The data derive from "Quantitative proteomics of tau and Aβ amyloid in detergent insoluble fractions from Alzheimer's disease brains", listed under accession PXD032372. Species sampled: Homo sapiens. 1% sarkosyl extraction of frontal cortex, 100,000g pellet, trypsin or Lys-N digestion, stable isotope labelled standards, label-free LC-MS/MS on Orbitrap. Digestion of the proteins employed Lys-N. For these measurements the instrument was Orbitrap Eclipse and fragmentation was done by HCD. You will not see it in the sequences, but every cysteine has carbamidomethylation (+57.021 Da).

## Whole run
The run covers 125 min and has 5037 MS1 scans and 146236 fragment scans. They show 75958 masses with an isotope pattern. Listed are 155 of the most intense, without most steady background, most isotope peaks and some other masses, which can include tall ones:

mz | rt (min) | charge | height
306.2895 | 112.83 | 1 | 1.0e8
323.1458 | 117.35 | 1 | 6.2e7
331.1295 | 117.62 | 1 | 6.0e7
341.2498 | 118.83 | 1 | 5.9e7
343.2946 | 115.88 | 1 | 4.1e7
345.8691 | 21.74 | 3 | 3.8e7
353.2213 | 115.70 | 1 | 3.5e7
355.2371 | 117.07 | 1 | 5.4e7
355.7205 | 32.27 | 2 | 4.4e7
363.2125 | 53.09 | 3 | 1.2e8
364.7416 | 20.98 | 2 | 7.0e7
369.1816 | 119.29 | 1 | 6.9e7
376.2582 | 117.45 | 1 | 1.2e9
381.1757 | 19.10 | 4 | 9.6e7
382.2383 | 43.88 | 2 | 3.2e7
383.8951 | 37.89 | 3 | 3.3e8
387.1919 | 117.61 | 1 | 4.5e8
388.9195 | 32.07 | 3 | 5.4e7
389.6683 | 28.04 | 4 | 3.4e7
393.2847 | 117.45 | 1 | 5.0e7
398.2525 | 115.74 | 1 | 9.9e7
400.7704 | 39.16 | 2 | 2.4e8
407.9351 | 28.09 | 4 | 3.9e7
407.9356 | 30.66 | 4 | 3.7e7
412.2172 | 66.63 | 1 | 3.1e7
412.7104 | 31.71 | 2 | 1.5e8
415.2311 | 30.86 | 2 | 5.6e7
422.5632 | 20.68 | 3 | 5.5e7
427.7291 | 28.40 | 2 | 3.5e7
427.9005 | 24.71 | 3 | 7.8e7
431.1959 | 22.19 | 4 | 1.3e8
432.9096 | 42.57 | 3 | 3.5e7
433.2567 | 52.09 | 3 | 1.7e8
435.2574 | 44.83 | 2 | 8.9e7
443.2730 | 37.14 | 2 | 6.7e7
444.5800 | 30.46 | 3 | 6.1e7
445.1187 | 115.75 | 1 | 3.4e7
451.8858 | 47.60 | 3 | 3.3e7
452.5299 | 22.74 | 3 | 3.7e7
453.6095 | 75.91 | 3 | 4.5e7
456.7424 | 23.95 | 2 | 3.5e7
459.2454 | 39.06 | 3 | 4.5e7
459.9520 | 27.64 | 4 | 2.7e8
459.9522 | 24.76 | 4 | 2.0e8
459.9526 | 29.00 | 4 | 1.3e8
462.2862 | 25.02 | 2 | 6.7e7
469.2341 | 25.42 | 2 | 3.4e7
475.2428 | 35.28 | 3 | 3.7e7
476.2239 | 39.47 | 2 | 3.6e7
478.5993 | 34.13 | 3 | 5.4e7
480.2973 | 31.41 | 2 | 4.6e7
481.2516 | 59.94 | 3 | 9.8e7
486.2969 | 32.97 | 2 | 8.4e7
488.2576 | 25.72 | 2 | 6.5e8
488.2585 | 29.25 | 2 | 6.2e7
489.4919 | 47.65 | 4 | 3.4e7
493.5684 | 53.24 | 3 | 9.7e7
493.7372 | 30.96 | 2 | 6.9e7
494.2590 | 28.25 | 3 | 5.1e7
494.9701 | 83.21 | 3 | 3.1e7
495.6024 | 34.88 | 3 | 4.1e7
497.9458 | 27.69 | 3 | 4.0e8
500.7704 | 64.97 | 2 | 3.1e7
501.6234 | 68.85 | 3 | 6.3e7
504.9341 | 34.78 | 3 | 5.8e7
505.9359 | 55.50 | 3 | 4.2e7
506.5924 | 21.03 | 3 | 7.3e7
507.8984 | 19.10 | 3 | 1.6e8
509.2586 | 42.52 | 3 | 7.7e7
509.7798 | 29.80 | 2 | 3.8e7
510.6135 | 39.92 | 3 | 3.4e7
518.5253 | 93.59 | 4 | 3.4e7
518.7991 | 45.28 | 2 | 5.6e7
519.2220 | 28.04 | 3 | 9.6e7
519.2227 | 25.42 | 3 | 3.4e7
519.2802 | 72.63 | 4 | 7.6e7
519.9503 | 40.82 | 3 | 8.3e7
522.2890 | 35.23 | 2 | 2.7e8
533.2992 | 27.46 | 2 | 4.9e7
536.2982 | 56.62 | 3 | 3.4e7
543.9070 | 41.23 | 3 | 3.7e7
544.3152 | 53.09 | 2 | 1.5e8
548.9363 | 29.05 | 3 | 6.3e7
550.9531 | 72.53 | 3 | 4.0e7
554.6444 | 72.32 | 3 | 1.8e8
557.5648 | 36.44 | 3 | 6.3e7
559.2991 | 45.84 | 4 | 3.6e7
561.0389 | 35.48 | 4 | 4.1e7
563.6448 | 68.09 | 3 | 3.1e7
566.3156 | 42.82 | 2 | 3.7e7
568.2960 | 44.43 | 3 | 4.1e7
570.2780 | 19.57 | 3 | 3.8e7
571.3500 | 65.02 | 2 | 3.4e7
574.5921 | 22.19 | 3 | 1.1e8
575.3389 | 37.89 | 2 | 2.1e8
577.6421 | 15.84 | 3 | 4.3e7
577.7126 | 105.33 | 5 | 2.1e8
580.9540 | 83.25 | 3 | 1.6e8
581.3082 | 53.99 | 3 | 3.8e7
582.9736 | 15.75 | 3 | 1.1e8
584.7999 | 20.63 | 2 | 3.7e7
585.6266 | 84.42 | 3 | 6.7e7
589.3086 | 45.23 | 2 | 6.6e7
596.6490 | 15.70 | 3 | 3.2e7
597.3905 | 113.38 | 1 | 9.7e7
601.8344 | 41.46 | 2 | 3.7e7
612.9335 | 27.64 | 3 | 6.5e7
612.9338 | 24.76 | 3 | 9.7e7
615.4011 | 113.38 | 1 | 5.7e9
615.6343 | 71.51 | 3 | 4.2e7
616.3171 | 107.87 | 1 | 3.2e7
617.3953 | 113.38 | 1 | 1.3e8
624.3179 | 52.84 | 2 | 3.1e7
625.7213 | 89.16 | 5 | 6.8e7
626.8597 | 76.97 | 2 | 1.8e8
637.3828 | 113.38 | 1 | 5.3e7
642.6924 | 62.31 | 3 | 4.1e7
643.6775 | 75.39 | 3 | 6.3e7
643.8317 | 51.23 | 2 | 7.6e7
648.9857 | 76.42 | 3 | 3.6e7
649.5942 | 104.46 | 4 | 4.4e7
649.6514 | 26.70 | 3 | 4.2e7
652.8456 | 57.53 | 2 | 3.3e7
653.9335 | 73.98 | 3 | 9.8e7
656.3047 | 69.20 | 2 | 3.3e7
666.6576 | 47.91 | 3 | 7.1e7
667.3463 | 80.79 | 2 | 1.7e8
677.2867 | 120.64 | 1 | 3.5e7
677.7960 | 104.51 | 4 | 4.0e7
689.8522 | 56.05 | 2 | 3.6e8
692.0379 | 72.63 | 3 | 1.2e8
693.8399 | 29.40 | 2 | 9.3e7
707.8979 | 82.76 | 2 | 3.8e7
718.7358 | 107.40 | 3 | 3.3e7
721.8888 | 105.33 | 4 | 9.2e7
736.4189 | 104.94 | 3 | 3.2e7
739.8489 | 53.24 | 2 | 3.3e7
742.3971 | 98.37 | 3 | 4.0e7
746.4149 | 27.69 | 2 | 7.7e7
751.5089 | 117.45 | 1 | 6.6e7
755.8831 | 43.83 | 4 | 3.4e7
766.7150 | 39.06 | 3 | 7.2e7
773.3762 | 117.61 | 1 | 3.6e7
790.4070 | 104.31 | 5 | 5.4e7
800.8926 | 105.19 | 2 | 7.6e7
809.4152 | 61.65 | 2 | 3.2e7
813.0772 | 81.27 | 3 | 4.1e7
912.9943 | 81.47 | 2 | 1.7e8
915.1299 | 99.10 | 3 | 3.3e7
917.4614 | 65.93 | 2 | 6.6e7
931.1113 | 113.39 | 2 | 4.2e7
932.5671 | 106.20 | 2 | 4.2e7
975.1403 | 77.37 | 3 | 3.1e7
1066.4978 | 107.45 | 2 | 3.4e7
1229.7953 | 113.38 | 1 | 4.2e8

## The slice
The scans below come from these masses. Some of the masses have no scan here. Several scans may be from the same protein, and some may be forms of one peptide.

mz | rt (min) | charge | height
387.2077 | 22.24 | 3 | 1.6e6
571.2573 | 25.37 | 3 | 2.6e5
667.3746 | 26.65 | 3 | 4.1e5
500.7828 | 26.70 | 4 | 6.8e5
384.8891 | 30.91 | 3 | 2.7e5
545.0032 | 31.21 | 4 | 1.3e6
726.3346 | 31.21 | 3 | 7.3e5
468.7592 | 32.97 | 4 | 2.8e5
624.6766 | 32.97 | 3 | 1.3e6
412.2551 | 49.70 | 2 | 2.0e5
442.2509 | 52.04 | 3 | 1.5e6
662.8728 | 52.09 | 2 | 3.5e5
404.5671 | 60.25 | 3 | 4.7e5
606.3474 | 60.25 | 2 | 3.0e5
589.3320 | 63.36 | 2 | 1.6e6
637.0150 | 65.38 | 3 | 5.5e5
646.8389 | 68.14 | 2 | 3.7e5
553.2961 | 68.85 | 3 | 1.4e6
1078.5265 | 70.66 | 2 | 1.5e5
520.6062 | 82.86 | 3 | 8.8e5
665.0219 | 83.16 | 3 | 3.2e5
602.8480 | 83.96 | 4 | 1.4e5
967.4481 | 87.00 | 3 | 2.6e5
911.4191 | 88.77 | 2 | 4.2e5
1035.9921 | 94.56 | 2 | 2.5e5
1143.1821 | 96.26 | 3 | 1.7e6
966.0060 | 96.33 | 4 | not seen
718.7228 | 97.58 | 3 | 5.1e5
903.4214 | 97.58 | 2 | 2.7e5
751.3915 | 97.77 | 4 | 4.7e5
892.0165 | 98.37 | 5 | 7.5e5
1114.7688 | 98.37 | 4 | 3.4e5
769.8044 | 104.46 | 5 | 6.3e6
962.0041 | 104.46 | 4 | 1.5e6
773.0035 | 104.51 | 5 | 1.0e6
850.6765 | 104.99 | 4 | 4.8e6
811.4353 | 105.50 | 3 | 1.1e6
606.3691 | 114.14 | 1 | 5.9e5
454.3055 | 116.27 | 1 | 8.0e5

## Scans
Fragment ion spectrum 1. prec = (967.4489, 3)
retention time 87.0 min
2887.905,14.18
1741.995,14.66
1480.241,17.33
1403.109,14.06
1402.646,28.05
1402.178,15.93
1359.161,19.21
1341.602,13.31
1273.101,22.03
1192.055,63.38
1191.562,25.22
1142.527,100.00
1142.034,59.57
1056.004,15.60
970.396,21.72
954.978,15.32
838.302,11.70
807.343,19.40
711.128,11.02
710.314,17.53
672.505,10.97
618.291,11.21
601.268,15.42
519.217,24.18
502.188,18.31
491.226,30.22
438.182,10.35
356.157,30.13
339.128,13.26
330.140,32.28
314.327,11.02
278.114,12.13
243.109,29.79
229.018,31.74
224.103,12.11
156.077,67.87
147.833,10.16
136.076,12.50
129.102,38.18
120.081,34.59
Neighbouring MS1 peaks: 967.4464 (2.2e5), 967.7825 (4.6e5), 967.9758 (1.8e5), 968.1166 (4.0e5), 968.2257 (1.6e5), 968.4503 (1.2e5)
Explained peaks: y1 (156.077), y2 (243.109), y3 (330.140), y8 (970.396), y16++ (954.978), y18++ (1056.004), y20++ (1142.034), y21++ (1191.562), y22++ (1273.101), b4 (356.157), b5 (519.217), b6 (618.291), b3-H2O (224.103), b4-NH3 (339.128), b5-NH3 (502.188), b6-NH3 (601.268), a5 (491.226), internal NY (278.114), Imm-Y (136.076), y20++ iso1 (1142.527), y21++ iso1 (1192.055)
Possible identities:
1) PSGNYVGDSDLQLERISVYYNEASSH	90%

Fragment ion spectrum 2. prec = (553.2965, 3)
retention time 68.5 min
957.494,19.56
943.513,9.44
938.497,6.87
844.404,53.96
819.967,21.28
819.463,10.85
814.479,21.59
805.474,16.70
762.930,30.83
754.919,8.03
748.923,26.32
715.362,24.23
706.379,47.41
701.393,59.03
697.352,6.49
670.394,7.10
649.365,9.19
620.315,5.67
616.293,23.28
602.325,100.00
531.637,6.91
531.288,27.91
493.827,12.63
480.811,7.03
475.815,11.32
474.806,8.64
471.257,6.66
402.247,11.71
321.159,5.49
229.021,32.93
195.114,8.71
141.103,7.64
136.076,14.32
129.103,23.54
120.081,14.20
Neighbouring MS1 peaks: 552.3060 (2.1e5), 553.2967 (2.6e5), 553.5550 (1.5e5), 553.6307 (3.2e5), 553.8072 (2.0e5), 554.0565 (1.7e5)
Explained peaks: y3 (402.247), y4 (531.288), y5 (602.325), y6 (701.393), y7 (814.479), y8 (943.513), b6 (616.293), b7 (715.362), b8 (844.404), b9 (957.494), b7-H2O (697.352)
Possible identities:
1) KVTDDGVELVAENLR	99%

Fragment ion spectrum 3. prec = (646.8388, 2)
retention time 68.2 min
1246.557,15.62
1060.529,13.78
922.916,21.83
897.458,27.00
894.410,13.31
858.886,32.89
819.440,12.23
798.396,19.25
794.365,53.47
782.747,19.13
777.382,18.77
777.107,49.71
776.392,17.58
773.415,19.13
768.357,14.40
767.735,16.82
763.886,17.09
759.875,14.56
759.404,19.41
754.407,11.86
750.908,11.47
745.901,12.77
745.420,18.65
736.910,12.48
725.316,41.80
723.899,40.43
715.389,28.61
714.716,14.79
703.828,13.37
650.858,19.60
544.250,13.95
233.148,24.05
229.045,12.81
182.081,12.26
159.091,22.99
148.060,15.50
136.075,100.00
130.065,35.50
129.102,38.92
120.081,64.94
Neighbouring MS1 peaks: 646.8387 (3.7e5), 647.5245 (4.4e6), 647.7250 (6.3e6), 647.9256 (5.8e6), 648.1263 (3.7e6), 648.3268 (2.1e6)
Explained peaks: y2 (233.148), b7 (798.396), b8 (897.458), b9 (1060.529), Imm-Y (136.075)
Possible identities:
1) KSELPQDVYTI	90%

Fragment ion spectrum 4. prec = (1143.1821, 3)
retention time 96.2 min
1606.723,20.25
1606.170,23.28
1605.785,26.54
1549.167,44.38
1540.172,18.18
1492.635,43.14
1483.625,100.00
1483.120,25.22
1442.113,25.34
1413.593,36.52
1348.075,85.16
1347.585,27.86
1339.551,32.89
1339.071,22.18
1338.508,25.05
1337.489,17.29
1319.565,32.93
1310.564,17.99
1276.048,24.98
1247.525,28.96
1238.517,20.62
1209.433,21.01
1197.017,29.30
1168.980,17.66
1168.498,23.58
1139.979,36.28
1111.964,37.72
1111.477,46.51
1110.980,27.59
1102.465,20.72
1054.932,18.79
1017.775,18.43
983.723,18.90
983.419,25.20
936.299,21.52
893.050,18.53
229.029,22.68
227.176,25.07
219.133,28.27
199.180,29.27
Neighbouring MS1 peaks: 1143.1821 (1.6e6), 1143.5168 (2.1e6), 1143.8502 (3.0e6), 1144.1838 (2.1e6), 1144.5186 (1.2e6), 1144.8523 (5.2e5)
Explained peaks: y2 (219.133), b9 (1209.433), b10 (1337.489), b18++ (1110.980), b25++ (1347.585), b18-NH3++ (1102.465), b22-NH3++ (1238.517), b24-NH3++ (1310.564), b25-NH3++ (1339.071), b28-H2O++ (1483.120), b28-NH3++ (1483.625), b29-NH3++ (1540.172), b18++ iso1 (1111.477)
Possible identities:
1) KECENCDCLQGFQLTHSLGGGTGSGMGTLLIS	60%

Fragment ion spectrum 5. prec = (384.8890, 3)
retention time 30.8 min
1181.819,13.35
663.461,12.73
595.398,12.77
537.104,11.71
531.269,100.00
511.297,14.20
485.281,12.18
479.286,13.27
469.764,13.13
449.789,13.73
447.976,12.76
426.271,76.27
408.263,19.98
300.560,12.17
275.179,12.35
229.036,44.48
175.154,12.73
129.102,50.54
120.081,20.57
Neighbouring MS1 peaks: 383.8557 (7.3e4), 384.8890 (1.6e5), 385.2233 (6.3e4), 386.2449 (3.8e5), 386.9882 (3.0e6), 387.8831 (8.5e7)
Explained peaks: y4 (531.269), b4 (426.271), b8++ (469.764), b4-H2O (408.263)
Possible identities:
1) KPVTPVCRVP	90%

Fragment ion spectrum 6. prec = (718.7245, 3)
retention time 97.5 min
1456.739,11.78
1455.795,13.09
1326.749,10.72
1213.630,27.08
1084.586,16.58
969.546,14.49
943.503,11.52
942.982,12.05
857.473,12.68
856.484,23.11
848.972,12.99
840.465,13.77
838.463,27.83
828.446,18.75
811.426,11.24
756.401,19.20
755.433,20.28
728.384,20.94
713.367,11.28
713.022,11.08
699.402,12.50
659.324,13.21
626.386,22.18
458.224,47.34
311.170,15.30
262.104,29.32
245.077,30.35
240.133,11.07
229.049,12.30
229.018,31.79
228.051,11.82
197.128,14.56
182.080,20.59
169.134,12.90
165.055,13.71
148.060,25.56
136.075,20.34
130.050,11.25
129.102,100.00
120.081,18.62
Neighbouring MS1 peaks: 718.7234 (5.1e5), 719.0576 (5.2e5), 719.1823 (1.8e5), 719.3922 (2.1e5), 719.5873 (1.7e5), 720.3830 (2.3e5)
Explained peaks: y1 (148.060), y2 (262.104), y4 (458.224), y6 (699.402), y7 (828.446), b6 (626.386), b7 (755.433), b8 (856.484), b10 (1084.586), b11 (1213.630), b13++ (728.384), b15++ (848.972), y1-H2O (130.050), y2-NH3 (245.077), y7-NH3 (811.426), b8-H2O (838.463), b15-NH3++ (840.465), internal PV-CO (169.134), internal PV (197.128), internal PVN (311.170)
Possible identities:
1) KVIDGLETLDELEKLPVNE	99%

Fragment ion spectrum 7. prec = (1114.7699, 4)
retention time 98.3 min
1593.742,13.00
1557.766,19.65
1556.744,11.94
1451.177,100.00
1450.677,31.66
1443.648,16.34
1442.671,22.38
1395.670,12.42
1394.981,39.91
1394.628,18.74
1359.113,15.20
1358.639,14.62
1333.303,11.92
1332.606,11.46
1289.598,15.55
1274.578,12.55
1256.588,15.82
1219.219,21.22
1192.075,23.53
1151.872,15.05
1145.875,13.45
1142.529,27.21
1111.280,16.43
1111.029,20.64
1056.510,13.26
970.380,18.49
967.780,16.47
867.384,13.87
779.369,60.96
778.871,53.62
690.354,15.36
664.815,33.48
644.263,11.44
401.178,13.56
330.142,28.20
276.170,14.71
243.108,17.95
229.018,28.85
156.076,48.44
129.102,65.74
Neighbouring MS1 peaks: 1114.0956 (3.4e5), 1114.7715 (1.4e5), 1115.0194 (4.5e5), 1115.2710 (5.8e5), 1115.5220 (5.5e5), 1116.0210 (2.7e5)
Relative to scan 1, this peptide measures about 1555.73 Da heavier. Shared peaks include that scan's y1, y2, y3 and y8.
Explained peaks: y1 (156.076), y2 (243.108), y3 (330.142), y4 (401.178), y6 (644.263), y8 (970.380), y24++ (1358.639), y26++ (1450.677), b2 (276.170), b5 (690.354), b11++ (664.815), b13 (1556.744), b13++ (778.871), b23++ (1274.578), b26-H2O++ (1442.671), b13++ iso1 (779.369), y26++ iso1 (1451.177)
Possible identities:
1) KFWEVISDEHGIDPSGNYVGDSDLQLERISVYYNEASSH	90%

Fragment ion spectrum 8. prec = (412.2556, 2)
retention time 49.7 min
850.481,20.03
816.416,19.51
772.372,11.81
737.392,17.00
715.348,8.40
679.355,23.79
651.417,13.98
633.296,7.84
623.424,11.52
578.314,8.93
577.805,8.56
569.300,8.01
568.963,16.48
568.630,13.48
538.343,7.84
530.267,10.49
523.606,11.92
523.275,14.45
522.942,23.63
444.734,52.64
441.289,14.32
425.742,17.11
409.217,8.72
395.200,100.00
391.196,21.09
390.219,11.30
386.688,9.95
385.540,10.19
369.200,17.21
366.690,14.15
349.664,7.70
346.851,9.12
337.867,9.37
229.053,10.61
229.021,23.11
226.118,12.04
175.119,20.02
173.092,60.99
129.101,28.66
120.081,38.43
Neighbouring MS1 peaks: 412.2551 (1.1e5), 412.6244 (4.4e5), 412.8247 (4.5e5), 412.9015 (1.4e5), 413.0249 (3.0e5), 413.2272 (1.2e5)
Explained peaks: y2 (173.092), b5 (441.289), b6 (538.343), b7 (651.417), a7 (623.424)
Possible identities:
1) KAALGPLGP	55%

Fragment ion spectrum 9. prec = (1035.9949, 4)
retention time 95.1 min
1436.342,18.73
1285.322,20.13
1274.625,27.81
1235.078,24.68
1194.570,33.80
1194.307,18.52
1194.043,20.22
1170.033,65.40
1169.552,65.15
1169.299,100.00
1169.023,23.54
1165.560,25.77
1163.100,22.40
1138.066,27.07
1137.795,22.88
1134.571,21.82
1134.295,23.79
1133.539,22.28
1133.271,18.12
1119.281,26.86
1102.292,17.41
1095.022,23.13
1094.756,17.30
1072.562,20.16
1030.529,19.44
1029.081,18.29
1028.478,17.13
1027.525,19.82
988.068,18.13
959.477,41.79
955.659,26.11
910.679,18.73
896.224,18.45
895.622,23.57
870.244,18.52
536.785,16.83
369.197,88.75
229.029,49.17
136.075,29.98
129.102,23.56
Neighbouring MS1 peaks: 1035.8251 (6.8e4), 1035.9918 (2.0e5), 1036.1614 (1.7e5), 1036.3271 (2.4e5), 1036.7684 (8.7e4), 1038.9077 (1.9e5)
Explained peaks: nothing assigned
Possible identities: no confident match

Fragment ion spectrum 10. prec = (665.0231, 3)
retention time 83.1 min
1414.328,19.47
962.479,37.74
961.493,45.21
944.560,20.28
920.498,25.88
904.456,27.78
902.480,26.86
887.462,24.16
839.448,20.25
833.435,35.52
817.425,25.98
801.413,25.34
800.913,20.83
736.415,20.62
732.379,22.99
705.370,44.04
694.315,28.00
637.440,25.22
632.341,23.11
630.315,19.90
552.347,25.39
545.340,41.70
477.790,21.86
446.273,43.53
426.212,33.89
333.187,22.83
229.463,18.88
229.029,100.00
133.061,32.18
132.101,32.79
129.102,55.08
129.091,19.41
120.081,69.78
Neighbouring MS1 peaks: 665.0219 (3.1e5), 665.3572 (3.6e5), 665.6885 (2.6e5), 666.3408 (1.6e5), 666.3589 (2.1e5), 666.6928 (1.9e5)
Explained peaks: y3 (333.187), y4 (446.273), y5 (545.340), y6 (705.370), y7 (833.435), y8 (904.456), y9 (961.493), b6 (632.341), b9-NH3 (902.480)
Possible identities:
1) KGMTTLLSSLGAQCVIASR	90%

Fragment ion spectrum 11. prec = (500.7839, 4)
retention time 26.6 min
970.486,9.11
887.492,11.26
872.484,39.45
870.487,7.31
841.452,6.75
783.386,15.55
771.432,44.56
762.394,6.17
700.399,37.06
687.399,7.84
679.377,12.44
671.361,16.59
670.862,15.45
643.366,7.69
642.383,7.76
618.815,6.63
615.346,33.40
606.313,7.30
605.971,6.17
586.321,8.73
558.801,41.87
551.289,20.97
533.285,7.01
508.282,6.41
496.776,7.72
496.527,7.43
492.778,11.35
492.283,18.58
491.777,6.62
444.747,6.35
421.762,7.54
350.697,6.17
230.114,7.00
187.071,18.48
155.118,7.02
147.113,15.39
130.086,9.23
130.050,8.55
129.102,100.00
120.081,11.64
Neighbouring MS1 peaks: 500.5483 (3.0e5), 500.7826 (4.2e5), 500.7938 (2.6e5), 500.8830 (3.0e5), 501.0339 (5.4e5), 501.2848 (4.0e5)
Explained peaks: y1 (147.113), y8 (887.492), y9++ (508.282), y10++ (558.801), y11++ (615.346), y12++ (679.377), b6 (643.366), b7 (771.432), y1-H2O (129.102), y1-NH3 (130.086), y12-NH3++ (670.862), precursor-NH3++++ (496.527), precursor-NH3++++ iso1 (496.776), y12-NH3++ iso1 (671.361)
Possible identities:
1) KVKDATQITQGPRSTIEK	90%

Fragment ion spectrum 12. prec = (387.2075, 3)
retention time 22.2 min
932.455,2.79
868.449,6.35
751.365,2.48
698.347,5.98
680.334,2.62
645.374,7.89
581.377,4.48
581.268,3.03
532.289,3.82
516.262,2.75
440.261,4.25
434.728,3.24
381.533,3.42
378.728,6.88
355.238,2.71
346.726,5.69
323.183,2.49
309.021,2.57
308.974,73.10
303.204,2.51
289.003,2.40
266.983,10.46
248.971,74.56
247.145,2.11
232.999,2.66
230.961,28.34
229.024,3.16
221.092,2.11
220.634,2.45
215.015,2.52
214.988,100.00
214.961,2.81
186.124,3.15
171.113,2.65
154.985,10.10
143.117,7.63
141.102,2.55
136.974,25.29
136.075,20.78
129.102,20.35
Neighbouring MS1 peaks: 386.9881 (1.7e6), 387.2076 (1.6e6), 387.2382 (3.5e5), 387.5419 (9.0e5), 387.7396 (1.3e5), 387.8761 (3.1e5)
Explained peaks: y3 (303.204), y4 (440.261), y4++ (220.634), y6 (698.347), y8 (868.449), y8++ (434.728), y9++ (516.262), y6-H2O (680.334), precursor-NH3+++ (381.533), Imm-Y (136.075)
Possible identities:
1) KYGIEEHGKV	90%

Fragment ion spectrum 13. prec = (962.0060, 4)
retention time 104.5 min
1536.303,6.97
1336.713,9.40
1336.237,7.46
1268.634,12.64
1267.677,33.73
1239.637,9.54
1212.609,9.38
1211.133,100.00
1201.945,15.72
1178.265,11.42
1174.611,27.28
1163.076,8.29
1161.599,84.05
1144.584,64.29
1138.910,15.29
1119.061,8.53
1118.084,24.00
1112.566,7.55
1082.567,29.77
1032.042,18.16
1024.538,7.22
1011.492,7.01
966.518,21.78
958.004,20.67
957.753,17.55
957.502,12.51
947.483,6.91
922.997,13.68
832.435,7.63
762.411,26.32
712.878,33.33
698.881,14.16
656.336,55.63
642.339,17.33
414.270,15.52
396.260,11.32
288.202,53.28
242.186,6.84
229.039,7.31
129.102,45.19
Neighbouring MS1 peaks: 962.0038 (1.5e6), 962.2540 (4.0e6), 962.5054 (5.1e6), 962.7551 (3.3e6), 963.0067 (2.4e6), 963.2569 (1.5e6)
Explained peaks: y2 (288.202), y17++ (922.997), y18++ (966.518), y19++ (1032.042), y20++ (1082.567), y21++ (1118.084), y22++ (1161.599), y23++ (1211.133), y24++ (1267.677), y32+++ (1144.584), y33+++ (1178.265), y34+++ (1201.945), y35+++ (1239.637), b2 (242.186), b4 (414.270), b9 (947.483), b11 (1174.611), b12++ (656.336), b13++ (712.878), b14++ (762.411), b18++ (957.502), y18-NH3++ (958.004), b4-H2O (396.260), b16-H2O++ (832.435), precursor-NH3++++ (957.753)
Possible identities:
1) KLATPTYGDLNHLVSATMSGVTTSLRFPGQLNADLR	90%

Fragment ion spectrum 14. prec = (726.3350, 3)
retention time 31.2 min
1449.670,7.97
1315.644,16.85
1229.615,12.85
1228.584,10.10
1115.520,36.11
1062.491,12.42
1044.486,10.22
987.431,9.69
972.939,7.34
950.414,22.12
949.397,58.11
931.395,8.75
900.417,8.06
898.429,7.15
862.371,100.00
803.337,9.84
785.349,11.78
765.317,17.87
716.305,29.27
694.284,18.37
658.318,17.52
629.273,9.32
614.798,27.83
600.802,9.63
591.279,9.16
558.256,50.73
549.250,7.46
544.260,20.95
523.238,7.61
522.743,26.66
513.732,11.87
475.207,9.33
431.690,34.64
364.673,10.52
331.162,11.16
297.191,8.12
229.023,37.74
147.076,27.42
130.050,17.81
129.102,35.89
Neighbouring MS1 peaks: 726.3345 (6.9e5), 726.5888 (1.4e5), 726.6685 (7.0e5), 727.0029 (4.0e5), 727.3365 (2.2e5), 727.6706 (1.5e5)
Explained peaks: y1 (147.076), y6 (694.284), y7 (765.317), y8 (862.371), y8++ (431.690), y9 (949.397), y9++ (475.207), y10 (1062.491), y15 (1449.670), b3 (331.162), b5 (591.279), b6++ (364.673), b8 (900.417), b10 (1044.486), b10++ (522.743), b11 (1115.520), b11++ (558.256), b12 (1228.584), b12++ (614.798), b13 (1315.644), b13++ (658.318), y1-NH3 (130.050), y9-H2O (931.395), y10-NH3++ (523.238), y16-NH3++ (785.349), y19-NH3++ (972.939), b10-H2O++ (513.732), b11-H2O++ (549.250), internal PAK (297.191), internal PAKDCG (629.273)
Possible identities:
1) KSDPYHATSGALSPAKDCGSQ	99%

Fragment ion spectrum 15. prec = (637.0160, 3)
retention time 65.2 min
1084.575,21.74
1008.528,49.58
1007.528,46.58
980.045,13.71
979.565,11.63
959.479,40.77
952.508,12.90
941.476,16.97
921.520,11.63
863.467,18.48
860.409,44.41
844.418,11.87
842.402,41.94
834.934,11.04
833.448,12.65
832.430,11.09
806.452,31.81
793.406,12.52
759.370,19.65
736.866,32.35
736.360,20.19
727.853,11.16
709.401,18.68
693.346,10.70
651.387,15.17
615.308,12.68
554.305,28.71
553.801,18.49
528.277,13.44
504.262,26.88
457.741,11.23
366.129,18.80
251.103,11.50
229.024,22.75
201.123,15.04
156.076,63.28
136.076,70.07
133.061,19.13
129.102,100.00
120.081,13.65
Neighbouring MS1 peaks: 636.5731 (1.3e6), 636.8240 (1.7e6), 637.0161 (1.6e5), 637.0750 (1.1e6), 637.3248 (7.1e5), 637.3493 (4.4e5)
Explained peaks: y1 (133.061), y8 (921.520), y9 (1084.575), Imm-F (120.081), Imm-Y (136.076)
Possible identities:
1) KLSPYVHYTFRVTAIN	60%

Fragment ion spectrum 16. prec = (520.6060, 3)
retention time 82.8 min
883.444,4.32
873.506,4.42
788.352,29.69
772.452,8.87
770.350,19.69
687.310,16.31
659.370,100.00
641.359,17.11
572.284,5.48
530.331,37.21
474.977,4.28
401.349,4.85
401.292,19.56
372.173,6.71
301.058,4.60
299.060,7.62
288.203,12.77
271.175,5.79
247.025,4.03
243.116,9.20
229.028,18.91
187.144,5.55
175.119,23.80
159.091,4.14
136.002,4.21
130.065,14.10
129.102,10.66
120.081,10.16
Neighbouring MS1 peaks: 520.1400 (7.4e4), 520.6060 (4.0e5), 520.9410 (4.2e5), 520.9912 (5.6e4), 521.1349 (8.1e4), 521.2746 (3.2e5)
Explained peaks: y1 (175.119), y2 (288.203), y3 (401.292), y4 (530.331), y5 (659.370), y6 (772.452), y7 (873.506), b4 (572.284), b5 (687.310), b6 (788.352), y2-NH3 (271.175), y5-H2O (641.359), b6-H2O (770.350), Imm-W (159.091)
Possible identities:
1) KEQWDTIEELIR	99%

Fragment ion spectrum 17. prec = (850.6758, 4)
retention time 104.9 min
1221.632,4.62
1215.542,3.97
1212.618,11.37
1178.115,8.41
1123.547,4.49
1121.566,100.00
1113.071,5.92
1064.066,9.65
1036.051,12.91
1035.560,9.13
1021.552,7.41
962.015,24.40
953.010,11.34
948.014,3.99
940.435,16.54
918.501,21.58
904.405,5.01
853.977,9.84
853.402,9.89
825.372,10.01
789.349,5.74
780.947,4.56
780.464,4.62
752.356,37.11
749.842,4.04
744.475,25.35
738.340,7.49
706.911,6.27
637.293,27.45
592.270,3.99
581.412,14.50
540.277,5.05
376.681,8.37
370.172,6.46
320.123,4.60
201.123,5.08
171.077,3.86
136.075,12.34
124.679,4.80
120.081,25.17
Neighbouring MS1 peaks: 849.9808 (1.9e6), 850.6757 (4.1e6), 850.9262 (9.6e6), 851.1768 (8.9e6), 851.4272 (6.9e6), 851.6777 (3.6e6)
Explained peaks: b18++ (1021.552)
Possible identities:
1) KKRRTSSQSIGQVMPNSRQEDPGPIQSQME	60%

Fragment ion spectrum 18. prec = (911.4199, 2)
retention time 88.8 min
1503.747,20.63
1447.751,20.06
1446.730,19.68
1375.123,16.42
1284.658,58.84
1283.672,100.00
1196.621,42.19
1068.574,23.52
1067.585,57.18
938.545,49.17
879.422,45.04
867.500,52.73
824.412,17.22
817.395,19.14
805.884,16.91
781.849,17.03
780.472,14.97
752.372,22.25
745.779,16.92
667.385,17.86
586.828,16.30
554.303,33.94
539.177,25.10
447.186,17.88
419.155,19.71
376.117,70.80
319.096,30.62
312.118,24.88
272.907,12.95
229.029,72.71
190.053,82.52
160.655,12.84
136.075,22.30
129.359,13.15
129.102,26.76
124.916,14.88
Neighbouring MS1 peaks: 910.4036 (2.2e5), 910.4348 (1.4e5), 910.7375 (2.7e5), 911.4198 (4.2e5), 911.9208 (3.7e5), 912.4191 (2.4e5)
Explained peaks: y4 (554.303), y5 (667.385), y6 (780.472), y7 (867.500), y8 (938.545), y9 (1067.585), y10 (1196.621), y11 (1283.672), y12 (1446.730), y13 (1503.747), y13++ (752.372), b1 (190.053), b2 (319.096), b3 (376.117), b4 (539.177), b3-CH4SO (312.118), precursor-CH4SO++ (879.422), Imm-Y (136.075)
Possible identities:
1) (ac)-M(ox)EGYSEEASLLRHLE	99%

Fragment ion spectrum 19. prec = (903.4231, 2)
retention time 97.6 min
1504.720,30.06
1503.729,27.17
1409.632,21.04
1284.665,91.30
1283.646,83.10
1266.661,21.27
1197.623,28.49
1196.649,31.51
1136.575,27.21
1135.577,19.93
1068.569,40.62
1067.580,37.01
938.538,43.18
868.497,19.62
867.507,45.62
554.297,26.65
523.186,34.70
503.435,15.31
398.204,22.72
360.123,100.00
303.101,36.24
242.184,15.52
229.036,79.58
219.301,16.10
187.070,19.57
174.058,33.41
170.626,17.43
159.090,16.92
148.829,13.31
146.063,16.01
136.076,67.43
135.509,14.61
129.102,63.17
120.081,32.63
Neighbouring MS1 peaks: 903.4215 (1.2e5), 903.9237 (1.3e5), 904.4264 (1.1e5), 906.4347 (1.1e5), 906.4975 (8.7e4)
Compared with scan 18, the neutral mass is about 15.99 Da lighter. The peaks in common include scan 18's y4, y7, y8, y9, y11 and y13. Moved by the same mass: that scan's b1 to 174.058, b2 to 303.101, b3 to 360.123, b4 to 523.186.
Explained peaks: y3 (398.204), y4 (554.297), y7 (867.507), y8 (938.538), y9 (1067.580), y10 (1196.649), y11 (1283.646), y13 (1503.729), b1 (174.058), b2 (303.101), b3 (360.123), b4 (523.186), a1 (146.063), internal EG (187.070), Imm-Y (136.076), y13 iso1 (1504.720)
Possible identities:
1) (ac)-MEGYSEEASLLRHLE	99%

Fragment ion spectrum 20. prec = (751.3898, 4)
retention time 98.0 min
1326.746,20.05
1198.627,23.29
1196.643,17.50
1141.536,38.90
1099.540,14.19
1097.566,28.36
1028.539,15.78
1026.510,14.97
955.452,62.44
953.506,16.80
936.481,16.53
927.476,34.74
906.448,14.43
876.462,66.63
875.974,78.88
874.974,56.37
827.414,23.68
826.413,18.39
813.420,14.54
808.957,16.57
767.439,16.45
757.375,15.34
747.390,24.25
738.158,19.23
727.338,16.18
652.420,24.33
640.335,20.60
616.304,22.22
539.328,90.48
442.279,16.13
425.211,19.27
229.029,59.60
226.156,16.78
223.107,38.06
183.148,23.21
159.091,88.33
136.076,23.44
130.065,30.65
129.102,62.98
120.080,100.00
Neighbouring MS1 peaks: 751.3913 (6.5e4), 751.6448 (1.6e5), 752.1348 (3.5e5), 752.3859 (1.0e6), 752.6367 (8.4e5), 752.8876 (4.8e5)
Explained peaks: y4 (442.279), y5 (539.328), y6 (652.420), y7 (767.439), y8 (927.476), y10 (1097.566), y11 (1196.643), y16++ (874.974), b6 (727.338), b7 (826.413), b8 (955.452), b9 (1141.536), b16++ (953.506), Imm-F (120.080), Imm-Y (136.076), Imm-W (159.091)
Possible identities:
1) KNSSYFVEWIPNNVKVAVCDIPPRGL	90%

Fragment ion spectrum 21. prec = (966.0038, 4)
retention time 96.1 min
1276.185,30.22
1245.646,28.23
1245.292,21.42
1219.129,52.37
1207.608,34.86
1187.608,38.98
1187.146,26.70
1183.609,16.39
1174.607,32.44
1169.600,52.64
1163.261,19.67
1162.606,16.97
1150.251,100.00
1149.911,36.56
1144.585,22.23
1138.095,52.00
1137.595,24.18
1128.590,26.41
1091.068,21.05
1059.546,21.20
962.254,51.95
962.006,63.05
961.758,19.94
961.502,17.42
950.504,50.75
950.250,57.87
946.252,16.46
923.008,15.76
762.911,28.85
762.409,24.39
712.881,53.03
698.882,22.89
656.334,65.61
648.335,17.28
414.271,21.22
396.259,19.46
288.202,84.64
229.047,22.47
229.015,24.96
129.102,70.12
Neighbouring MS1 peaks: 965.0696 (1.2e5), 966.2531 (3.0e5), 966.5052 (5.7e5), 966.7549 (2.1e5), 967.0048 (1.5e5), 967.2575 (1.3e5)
Against scan 13, the neutral mass is about 15.99 Da heavier. Shared peaks include that scan's b4, b11, b12++, b13++, b14++, y2 and y17++. Moved by the same mass, divided by the ion's charge: that scan's y22++ to 1169.600, y23++ to 1219.129, y32+++ to 1149.911, y33+++ to 1183.609.
Explained peaks: y2 (288.202), y17++ (923.008), y22++ (1169.600), y23++ (1219.129), y32+++ (1149.911), y33+++ (1183.609), b4 (414.271), b11 (1174.607), b12++ (656.334), b13++ (712.881), b14++ (762.409), b22++ (1137.595), b4-H2O (396.259), b22-H2O++ (1128.590), precursor-H2O++++ (961.502), precursor-NH3++++ (961.758), b14++ iso1 (762.911), precursor-NH3++++ iso1 (962.006), precursor-NH3++++ iso2 (962.254), b22++ iso1 (1138.095), y32+++ iso1 (1150.251)
Possible identities:
1) KLATPTYGDLNHLVSATM(ox)SGVTTSLRFPGQLNADLR	90%

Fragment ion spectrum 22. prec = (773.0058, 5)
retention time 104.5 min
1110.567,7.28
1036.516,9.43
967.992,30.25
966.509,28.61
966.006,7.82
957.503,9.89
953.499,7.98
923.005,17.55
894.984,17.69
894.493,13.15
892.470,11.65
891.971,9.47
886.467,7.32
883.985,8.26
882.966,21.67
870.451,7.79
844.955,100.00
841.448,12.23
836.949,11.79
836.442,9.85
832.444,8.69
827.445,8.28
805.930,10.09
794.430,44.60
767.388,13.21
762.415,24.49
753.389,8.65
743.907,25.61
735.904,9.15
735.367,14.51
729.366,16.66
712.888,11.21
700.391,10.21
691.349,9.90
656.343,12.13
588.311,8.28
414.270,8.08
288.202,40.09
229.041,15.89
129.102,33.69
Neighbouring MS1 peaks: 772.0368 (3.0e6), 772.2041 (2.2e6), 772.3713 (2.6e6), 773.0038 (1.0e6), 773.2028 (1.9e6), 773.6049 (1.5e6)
Same neutral mass as scan 21, in a different charge state, but 8 min later. The peaks in common include scan 21's b4, b12++, b13++, b14++, y2 and y17++.
Explained peaks: y2 (288.202), y5 (588.311), y8 (886.467), y12++ (700.391), y13++ (743.907), y14++ (794.430), y15++ (844.955), y16++ (894.493), y17++ (923.005), y18++ (966.509), b4 (414.270), b8 (832.444), b12++ (656.343), b13++ (712.888), b14++ (762.415), b15++ (805.930), b16++ (841.448), b17++ (891.971), y15-NH3++ (836.442), y18-H2O++ (957.503), b17-H2O++ (882.966), precursor++++ (966.006), y15-NH3++ iso1 (836.949), b17++ iso1 (892.470)
Possible identities:
1) KLATPTYGDLNHLVSATM(ox)SGVTTSLRFPGQLNADLR	99%

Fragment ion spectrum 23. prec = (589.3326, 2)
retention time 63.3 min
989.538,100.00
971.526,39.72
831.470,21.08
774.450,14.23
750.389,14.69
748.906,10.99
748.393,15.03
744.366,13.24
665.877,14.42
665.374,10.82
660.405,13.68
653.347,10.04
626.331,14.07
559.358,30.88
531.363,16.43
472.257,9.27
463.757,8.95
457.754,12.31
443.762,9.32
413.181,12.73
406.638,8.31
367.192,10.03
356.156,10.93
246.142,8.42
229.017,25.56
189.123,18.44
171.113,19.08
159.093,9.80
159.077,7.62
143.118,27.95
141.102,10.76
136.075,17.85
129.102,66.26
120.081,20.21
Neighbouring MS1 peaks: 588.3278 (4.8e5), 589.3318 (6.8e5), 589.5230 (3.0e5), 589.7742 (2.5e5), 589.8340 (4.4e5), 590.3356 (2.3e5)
Explained peaks: y2 (189.123), y3 (246.142), b5 (559.358), b6 (660.405), b8 (774.450), b9 (831.470), b11 (989.538), y2-H2O (171.113), b10-H2O++ (457.754), b11-H2O (971.526), a5 (531.363), internal TG (159.077), Imm-F (120.081)
Possible identities:
1) KVAFITGGGTGLG	99%

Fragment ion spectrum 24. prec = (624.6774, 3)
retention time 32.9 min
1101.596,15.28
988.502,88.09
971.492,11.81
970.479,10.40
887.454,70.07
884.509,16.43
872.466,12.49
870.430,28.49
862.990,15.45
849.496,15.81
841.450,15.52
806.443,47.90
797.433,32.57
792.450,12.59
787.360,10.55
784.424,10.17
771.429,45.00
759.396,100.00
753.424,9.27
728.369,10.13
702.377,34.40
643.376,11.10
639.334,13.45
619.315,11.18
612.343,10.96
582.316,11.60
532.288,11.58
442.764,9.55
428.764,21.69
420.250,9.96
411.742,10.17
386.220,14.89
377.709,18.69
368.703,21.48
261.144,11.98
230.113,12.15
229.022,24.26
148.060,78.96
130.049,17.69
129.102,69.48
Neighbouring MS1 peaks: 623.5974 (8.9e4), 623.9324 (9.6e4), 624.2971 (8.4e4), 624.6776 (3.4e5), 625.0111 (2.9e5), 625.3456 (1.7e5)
Relative to scan 11, the neutral mass is about 128.10 Da lighter. Shared peaks include that scan's b6 and b7. Shifted by that mass: scan 11's y8 to 759.396 (y7 here).
Explained peaks: y1 (148.060), y2 (261.144), y6 (702.377), y7 (759.396), y8 (887.454), y9 (988.502), y10 (1101.596), y16++ (872.466), b6 (643.376), b7 (771.429), b7++ (386.220), b8 (884.509), b8++ (442.764), b15++ (806.443), b16++ (862.990), y1-H2O (130.049), y8-NH3 (870.430), y9-H2O (970.479), b7-H2O (753.424), b7-NH3++ (377.709), b15-H2O++ (797.433), internal TQ (230.113)
Possible identities:
1) KVKDATQITQGPRSTIE	99%

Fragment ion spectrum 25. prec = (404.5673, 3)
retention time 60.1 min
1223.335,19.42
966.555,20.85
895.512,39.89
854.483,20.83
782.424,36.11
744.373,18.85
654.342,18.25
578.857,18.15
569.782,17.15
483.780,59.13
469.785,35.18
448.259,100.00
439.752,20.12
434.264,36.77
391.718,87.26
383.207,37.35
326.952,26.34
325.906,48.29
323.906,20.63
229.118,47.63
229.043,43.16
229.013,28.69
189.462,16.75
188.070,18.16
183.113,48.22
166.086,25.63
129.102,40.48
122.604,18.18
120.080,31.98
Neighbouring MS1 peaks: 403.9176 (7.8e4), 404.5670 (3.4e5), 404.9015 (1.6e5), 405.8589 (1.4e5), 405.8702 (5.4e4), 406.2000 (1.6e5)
Explained peaks: b6 (782.424), b6++ (391.718), b7 (895.512), b7++ (448.259), b8 (966.555), b8++ (483.780), y2-NH3 (229.118), b6-NH3++ (383.207), b7-NH3++ (439.752)
Possible identities:
1) KWRPVDLAQV	90%

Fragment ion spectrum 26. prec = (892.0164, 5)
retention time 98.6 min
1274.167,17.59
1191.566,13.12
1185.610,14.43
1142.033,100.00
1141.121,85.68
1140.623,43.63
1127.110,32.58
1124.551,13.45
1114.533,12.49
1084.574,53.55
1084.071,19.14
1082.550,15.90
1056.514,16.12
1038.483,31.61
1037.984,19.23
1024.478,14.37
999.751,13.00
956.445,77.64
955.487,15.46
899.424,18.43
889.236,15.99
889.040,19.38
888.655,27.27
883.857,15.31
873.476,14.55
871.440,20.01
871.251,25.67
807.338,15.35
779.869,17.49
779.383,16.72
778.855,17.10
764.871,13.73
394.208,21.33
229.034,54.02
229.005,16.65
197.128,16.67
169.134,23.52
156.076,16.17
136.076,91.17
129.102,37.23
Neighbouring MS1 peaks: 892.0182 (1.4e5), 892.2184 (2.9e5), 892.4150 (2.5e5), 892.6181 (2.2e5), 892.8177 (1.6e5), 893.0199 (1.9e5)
Compared with scan 1, this peptide measures about 1555.72 Da heavier. The peaks in common include scan 1's y1, y20++ and y21++.
Explained peaks: y1 (156.076), y7 (807.338), y20++ (1142.033), y21++ (1191.566), b16++ (899.424), b17++ (956.445), b18++ (1037.984), Imm-Y (136.076), b18++ iso1 (1038.483)
Possible identities:
1) KFWEVISDEHGIDPSGNYVGDSDLQLERISVYYNEASSH	60%

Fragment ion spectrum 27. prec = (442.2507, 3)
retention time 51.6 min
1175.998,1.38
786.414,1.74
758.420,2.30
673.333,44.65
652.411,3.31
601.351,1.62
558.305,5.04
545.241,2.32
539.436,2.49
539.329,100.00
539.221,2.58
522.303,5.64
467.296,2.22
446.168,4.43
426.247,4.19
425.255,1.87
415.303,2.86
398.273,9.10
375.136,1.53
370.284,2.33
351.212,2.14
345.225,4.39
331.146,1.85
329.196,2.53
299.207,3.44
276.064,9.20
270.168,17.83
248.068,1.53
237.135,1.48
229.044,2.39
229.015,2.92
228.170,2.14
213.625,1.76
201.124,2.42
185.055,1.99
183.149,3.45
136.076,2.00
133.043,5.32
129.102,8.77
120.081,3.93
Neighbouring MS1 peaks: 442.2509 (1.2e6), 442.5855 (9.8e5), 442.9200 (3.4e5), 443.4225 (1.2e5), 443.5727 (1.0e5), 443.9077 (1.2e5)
Explained peaks: y3 (345.225), y5 (539.329), y5++ (270.168), y6 (652.411), b2 (228.170), b3 (299.207), b4 (398.273), b5 (558.305), b6 (673.333), b7 (786.414), y5-NH3 (522.303), a7 (758.420), internal CD-CO (248.068), internal CD (276.064), internal PPR (351.212), internal AVCD (446.168), Imm-C(cam) (133.043)
Possible identities:
1) KVAVCDIPPRGL	99%

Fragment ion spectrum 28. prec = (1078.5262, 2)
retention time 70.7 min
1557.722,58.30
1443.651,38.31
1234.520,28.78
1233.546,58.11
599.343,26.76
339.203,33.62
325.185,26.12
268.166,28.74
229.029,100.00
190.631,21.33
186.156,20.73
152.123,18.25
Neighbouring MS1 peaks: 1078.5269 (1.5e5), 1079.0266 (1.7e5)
Explained peaks: y6 (599.343), b14 (1233.546), b16 (1443.651), b17 (1557.722), internal PAV (268.166), internal PIN (325.185), internal PAVA (339.203)
Possible identities:
1) KEAAGGNDSSGATSPINPAVALE	60%

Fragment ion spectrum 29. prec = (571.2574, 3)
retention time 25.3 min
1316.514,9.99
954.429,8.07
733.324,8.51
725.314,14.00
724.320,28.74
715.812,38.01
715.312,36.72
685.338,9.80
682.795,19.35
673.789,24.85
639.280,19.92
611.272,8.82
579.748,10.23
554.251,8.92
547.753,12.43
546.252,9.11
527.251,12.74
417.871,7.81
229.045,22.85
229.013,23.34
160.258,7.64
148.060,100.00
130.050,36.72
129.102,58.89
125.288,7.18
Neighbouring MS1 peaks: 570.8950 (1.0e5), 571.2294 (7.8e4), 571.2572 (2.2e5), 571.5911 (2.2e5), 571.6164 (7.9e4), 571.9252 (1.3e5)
Explained peaks: y1 (148.060), b8 (954.429), b9++ (546.252), b11++ (639.280), b12++ (682.795), b13++ (733.324), y1-H2O (130.050), b12-H2O++ (673.789), b13-H2O++ (724.320)
Possible identities:
1) KSYSCQVTHEGSTVE	90%

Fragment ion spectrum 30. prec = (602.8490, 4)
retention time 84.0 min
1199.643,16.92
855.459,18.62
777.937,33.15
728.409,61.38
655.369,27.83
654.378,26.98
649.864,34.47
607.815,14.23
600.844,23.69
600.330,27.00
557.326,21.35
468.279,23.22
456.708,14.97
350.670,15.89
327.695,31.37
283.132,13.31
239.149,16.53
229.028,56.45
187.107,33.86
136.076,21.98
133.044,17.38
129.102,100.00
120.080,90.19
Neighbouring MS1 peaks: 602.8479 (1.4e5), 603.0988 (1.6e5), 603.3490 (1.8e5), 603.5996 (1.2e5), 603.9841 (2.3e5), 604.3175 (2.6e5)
Explained peaks: y2 (187.107), y5 (557.326), y6 (654.378), y6++ (327.695), b7 (855.459), b12++ (728.409), b13++ (777.937), y9-H2O++ (468.279), b2-H2O (239.149), b2-H2O++ (120.080), Imm-Y (136.076)
Possible identities:
1) KQPPYQLRPSLFVLSPIKEPA	90%

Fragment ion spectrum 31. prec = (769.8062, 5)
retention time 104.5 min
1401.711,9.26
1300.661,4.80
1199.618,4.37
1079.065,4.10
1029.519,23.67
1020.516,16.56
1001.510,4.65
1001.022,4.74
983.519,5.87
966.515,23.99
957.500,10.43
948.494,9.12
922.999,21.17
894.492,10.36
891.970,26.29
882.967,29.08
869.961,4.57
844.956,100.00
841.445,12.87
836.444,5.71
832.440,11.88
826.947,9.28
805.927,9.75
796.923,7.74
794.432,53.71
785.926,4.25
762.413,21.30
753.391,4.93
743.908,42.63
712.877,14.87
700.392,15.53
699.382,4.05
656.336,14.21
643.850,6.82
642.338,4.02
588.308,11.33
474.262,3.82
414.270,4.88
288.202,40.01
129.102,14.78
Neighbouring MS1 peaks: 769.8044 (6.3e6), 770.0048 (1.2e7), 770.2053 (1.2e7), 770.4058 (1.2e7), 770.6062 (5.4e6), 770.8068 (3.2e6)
Same neutral mass as scan 13, at another charge and at about the same time. Shared peaks include that scan's b4, b12++, b13++, b14++, y2, y17++ and y18++.
Explained peaks: y2 (288.202), y4 (474.262), y5 (588.308), y9 (983.519), y11++ (643.850), y12++ (700.392), y13++ (743.908), y14++ (794.432), y15++ (844.956), y16++ (894.492), y17++ (922.999), y18++ (966.515), b4 (414.270), b12++ (656.336), b13++ (712.877), b14++ (762.413), b15++ (805.927), b16++ (841.445), b17++ (891.970), b20++ (1029.519), b22+++ (753.391), y15-NH3++ (836.444), b15-H2O++ (796.923), b17-H2O++ (882.967), b20-H2O++ (1020.516)
Possible identities:
1) KLATPTYGDLNHLVSATMSGVTTSLRFPGQLNADLR	99%

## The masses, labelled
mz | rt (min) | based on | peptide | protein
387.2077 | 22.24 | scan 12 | KYGIEEHGKV | GJA1
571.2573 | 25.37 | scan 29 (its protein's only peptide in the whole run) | KSYSCQVTHEGSTVE | IGLC3 (rests on one peptide)
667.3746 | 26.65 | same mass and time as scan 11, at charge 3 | KVKDATQITQGPRSTIEK | L1CAM
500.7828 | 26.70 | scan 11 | KVKDATQITQGPRSTIEK | L1CAM
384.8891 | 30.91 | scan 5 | KPVTPVCRVP | JAM3
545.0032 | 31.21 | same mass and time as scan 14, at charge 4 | KSDPYHATSGALSPAKDCGSQ | GJA1
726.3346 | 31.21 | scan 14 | KSDPYHATSGALSPAKDCGSQ | GJA1
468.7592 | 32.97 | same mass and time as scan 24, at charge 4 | KVKDATQITQGPRSTIE | L1CAM
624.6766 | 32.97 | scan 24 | KVKDATQITQGPRSTIE | L1CAM
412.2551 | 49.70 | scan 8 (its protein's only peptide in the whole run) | KAALGPLGP (uncertain) | RASAL1, if the peptide is right (rests on one peptide)
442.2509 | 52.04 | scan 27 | KVAVCDIPPRGL | TUBB3 (or a close relative)
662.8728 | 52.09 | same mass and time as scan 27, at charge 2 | KVAVCDIPPRGL | TUBB3 (or a close relative)
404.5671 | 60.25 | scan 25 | KWRPVDLAQV | L1CAM
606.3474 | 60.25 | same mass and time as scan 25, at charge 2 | KWRPVDLAQV | L1CAM
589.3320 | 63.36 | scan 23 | KVAFITGGGTGLG | DECR1
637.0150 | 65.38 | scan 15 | KLSPYVHYTFRVTAIN (uncertain) | L1CAM, if the peptide is right
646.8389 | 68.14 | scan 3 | KSELPQDVYTI | PPP2R5D
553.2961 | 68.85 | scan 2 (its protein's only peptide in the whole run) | KVTDDGVELVAENLR | FBXL16 (rests on one peptide)
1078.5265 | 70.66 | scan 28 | KEAAGGNDSSGATSPINPAVALE (uncertain) | L1CAM, if the peptide is right
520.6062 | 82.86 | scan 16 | KEQWDTIEELIR | DECR1
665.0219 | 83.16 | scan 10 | KGMTTLLSSLGAQCVIASR | DECR1
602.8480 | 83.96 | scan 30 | KQPPYQLRPSLFVLSPIKEPA | SYNPO
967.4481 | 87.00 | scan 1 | PSGNYVGDSDLQLERISVYYNEASSH | TUBB3
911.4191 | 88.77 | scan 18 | (ac)-M(ox)EGYSEEASLLRHLE | SYNPO
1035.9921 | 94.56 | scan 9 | unknown | -
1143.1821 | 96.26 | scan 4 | KECENCDCLQGFQLTHSLGGGTGSGMGTLLIS (uncertain) | TUBB3, if the peptide is right
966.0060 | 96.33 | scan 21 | KLATPTYGDLNHLVSATM(ox)SGVTTSLRFPGQLNADLR | TUBB3
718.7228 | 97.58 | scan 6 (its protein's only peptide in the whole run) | KVIDGLETLDELEKLPVNE | PPIL3 (rests on one peptide)
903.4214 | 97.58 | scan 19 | (ac)-MEGYSEEASLLRHLE | SYNPO
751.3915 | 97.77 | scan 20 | KNSSYFVEWIPNNVKVAVCDIPPRGL | TUBB3 (or a close relative)
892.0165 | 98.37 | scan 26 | KFWEVISDEHGIDPSGNYVGDSDLQLERISVYYNEASSH (uncertain) | TUBB3, if the peptide is right
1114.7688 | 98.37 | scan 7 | KFWEVISDEHGIDPSGNYVGDSDLQLERISVYYNEASSH | TUBB3
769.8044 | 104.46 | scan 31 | KLATPTYGDLNHLVSATMSGVTTSLRFPGQLNADLR | TUBB3
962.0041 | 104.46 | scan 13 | KLATPTYGDLNHLVSATMSGVTTSLRFPGQLNADLR | TUBB3
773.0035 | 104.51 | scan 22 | KLATPTYGDLNHLVSATM(ox)SGVTTSLRFPGQLNADLR | TUBB3
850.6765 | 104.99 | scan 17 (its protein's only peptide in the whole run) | KKRRTSSQSIGQVMPNSRQEDPGPIQSQME (uncertain) | CDKL3, if the peptide is right (rests on one peptide)
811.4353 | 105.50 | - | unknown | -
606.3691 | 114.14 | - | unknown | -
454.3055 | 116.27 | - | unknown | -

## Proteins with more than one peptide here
- Scans 1, 7, 13, 20, 21, 22, 27 and 31: 5 peptides of Tubulin beta-3 chain (TUBB3, Q13509). These scans cover residues 19-57, 216-251 and 336-361 of its 450 residues. 2 of the peptides could also come from a close relative. Scans 4 and 26 may belong here too.
- Scans 10, 16 and 23: 3 peptides of 2,4-dienoyl-CoA reductase [(3E)-enoyl-CoA-producing], mitochondrial (DECR1, Q16698). These scans cover residues 60-91 and 319-330 of its 335 residues.
- Scans 11, 24 and 25: 3 peptides of Neural cell adhesion molecule L1 (L1CAM, P32004). These scans cover residues 513-530 and 832-841 of its 1257 residues. Scans 15 and 28 may belong here too.
- Scans 12 and 14: 2 peptides of Gap junction alpha-1 protein (GJA1, P17302). These scans cover residues 136-145 and 243-263 of its 382 residues.
- Scans 18, 19 and 30: 2 peptides of Synaptopodin (SYNPO, Q8N3V7). These scans cover residues 245-259 and 805-825 of its 929 residues.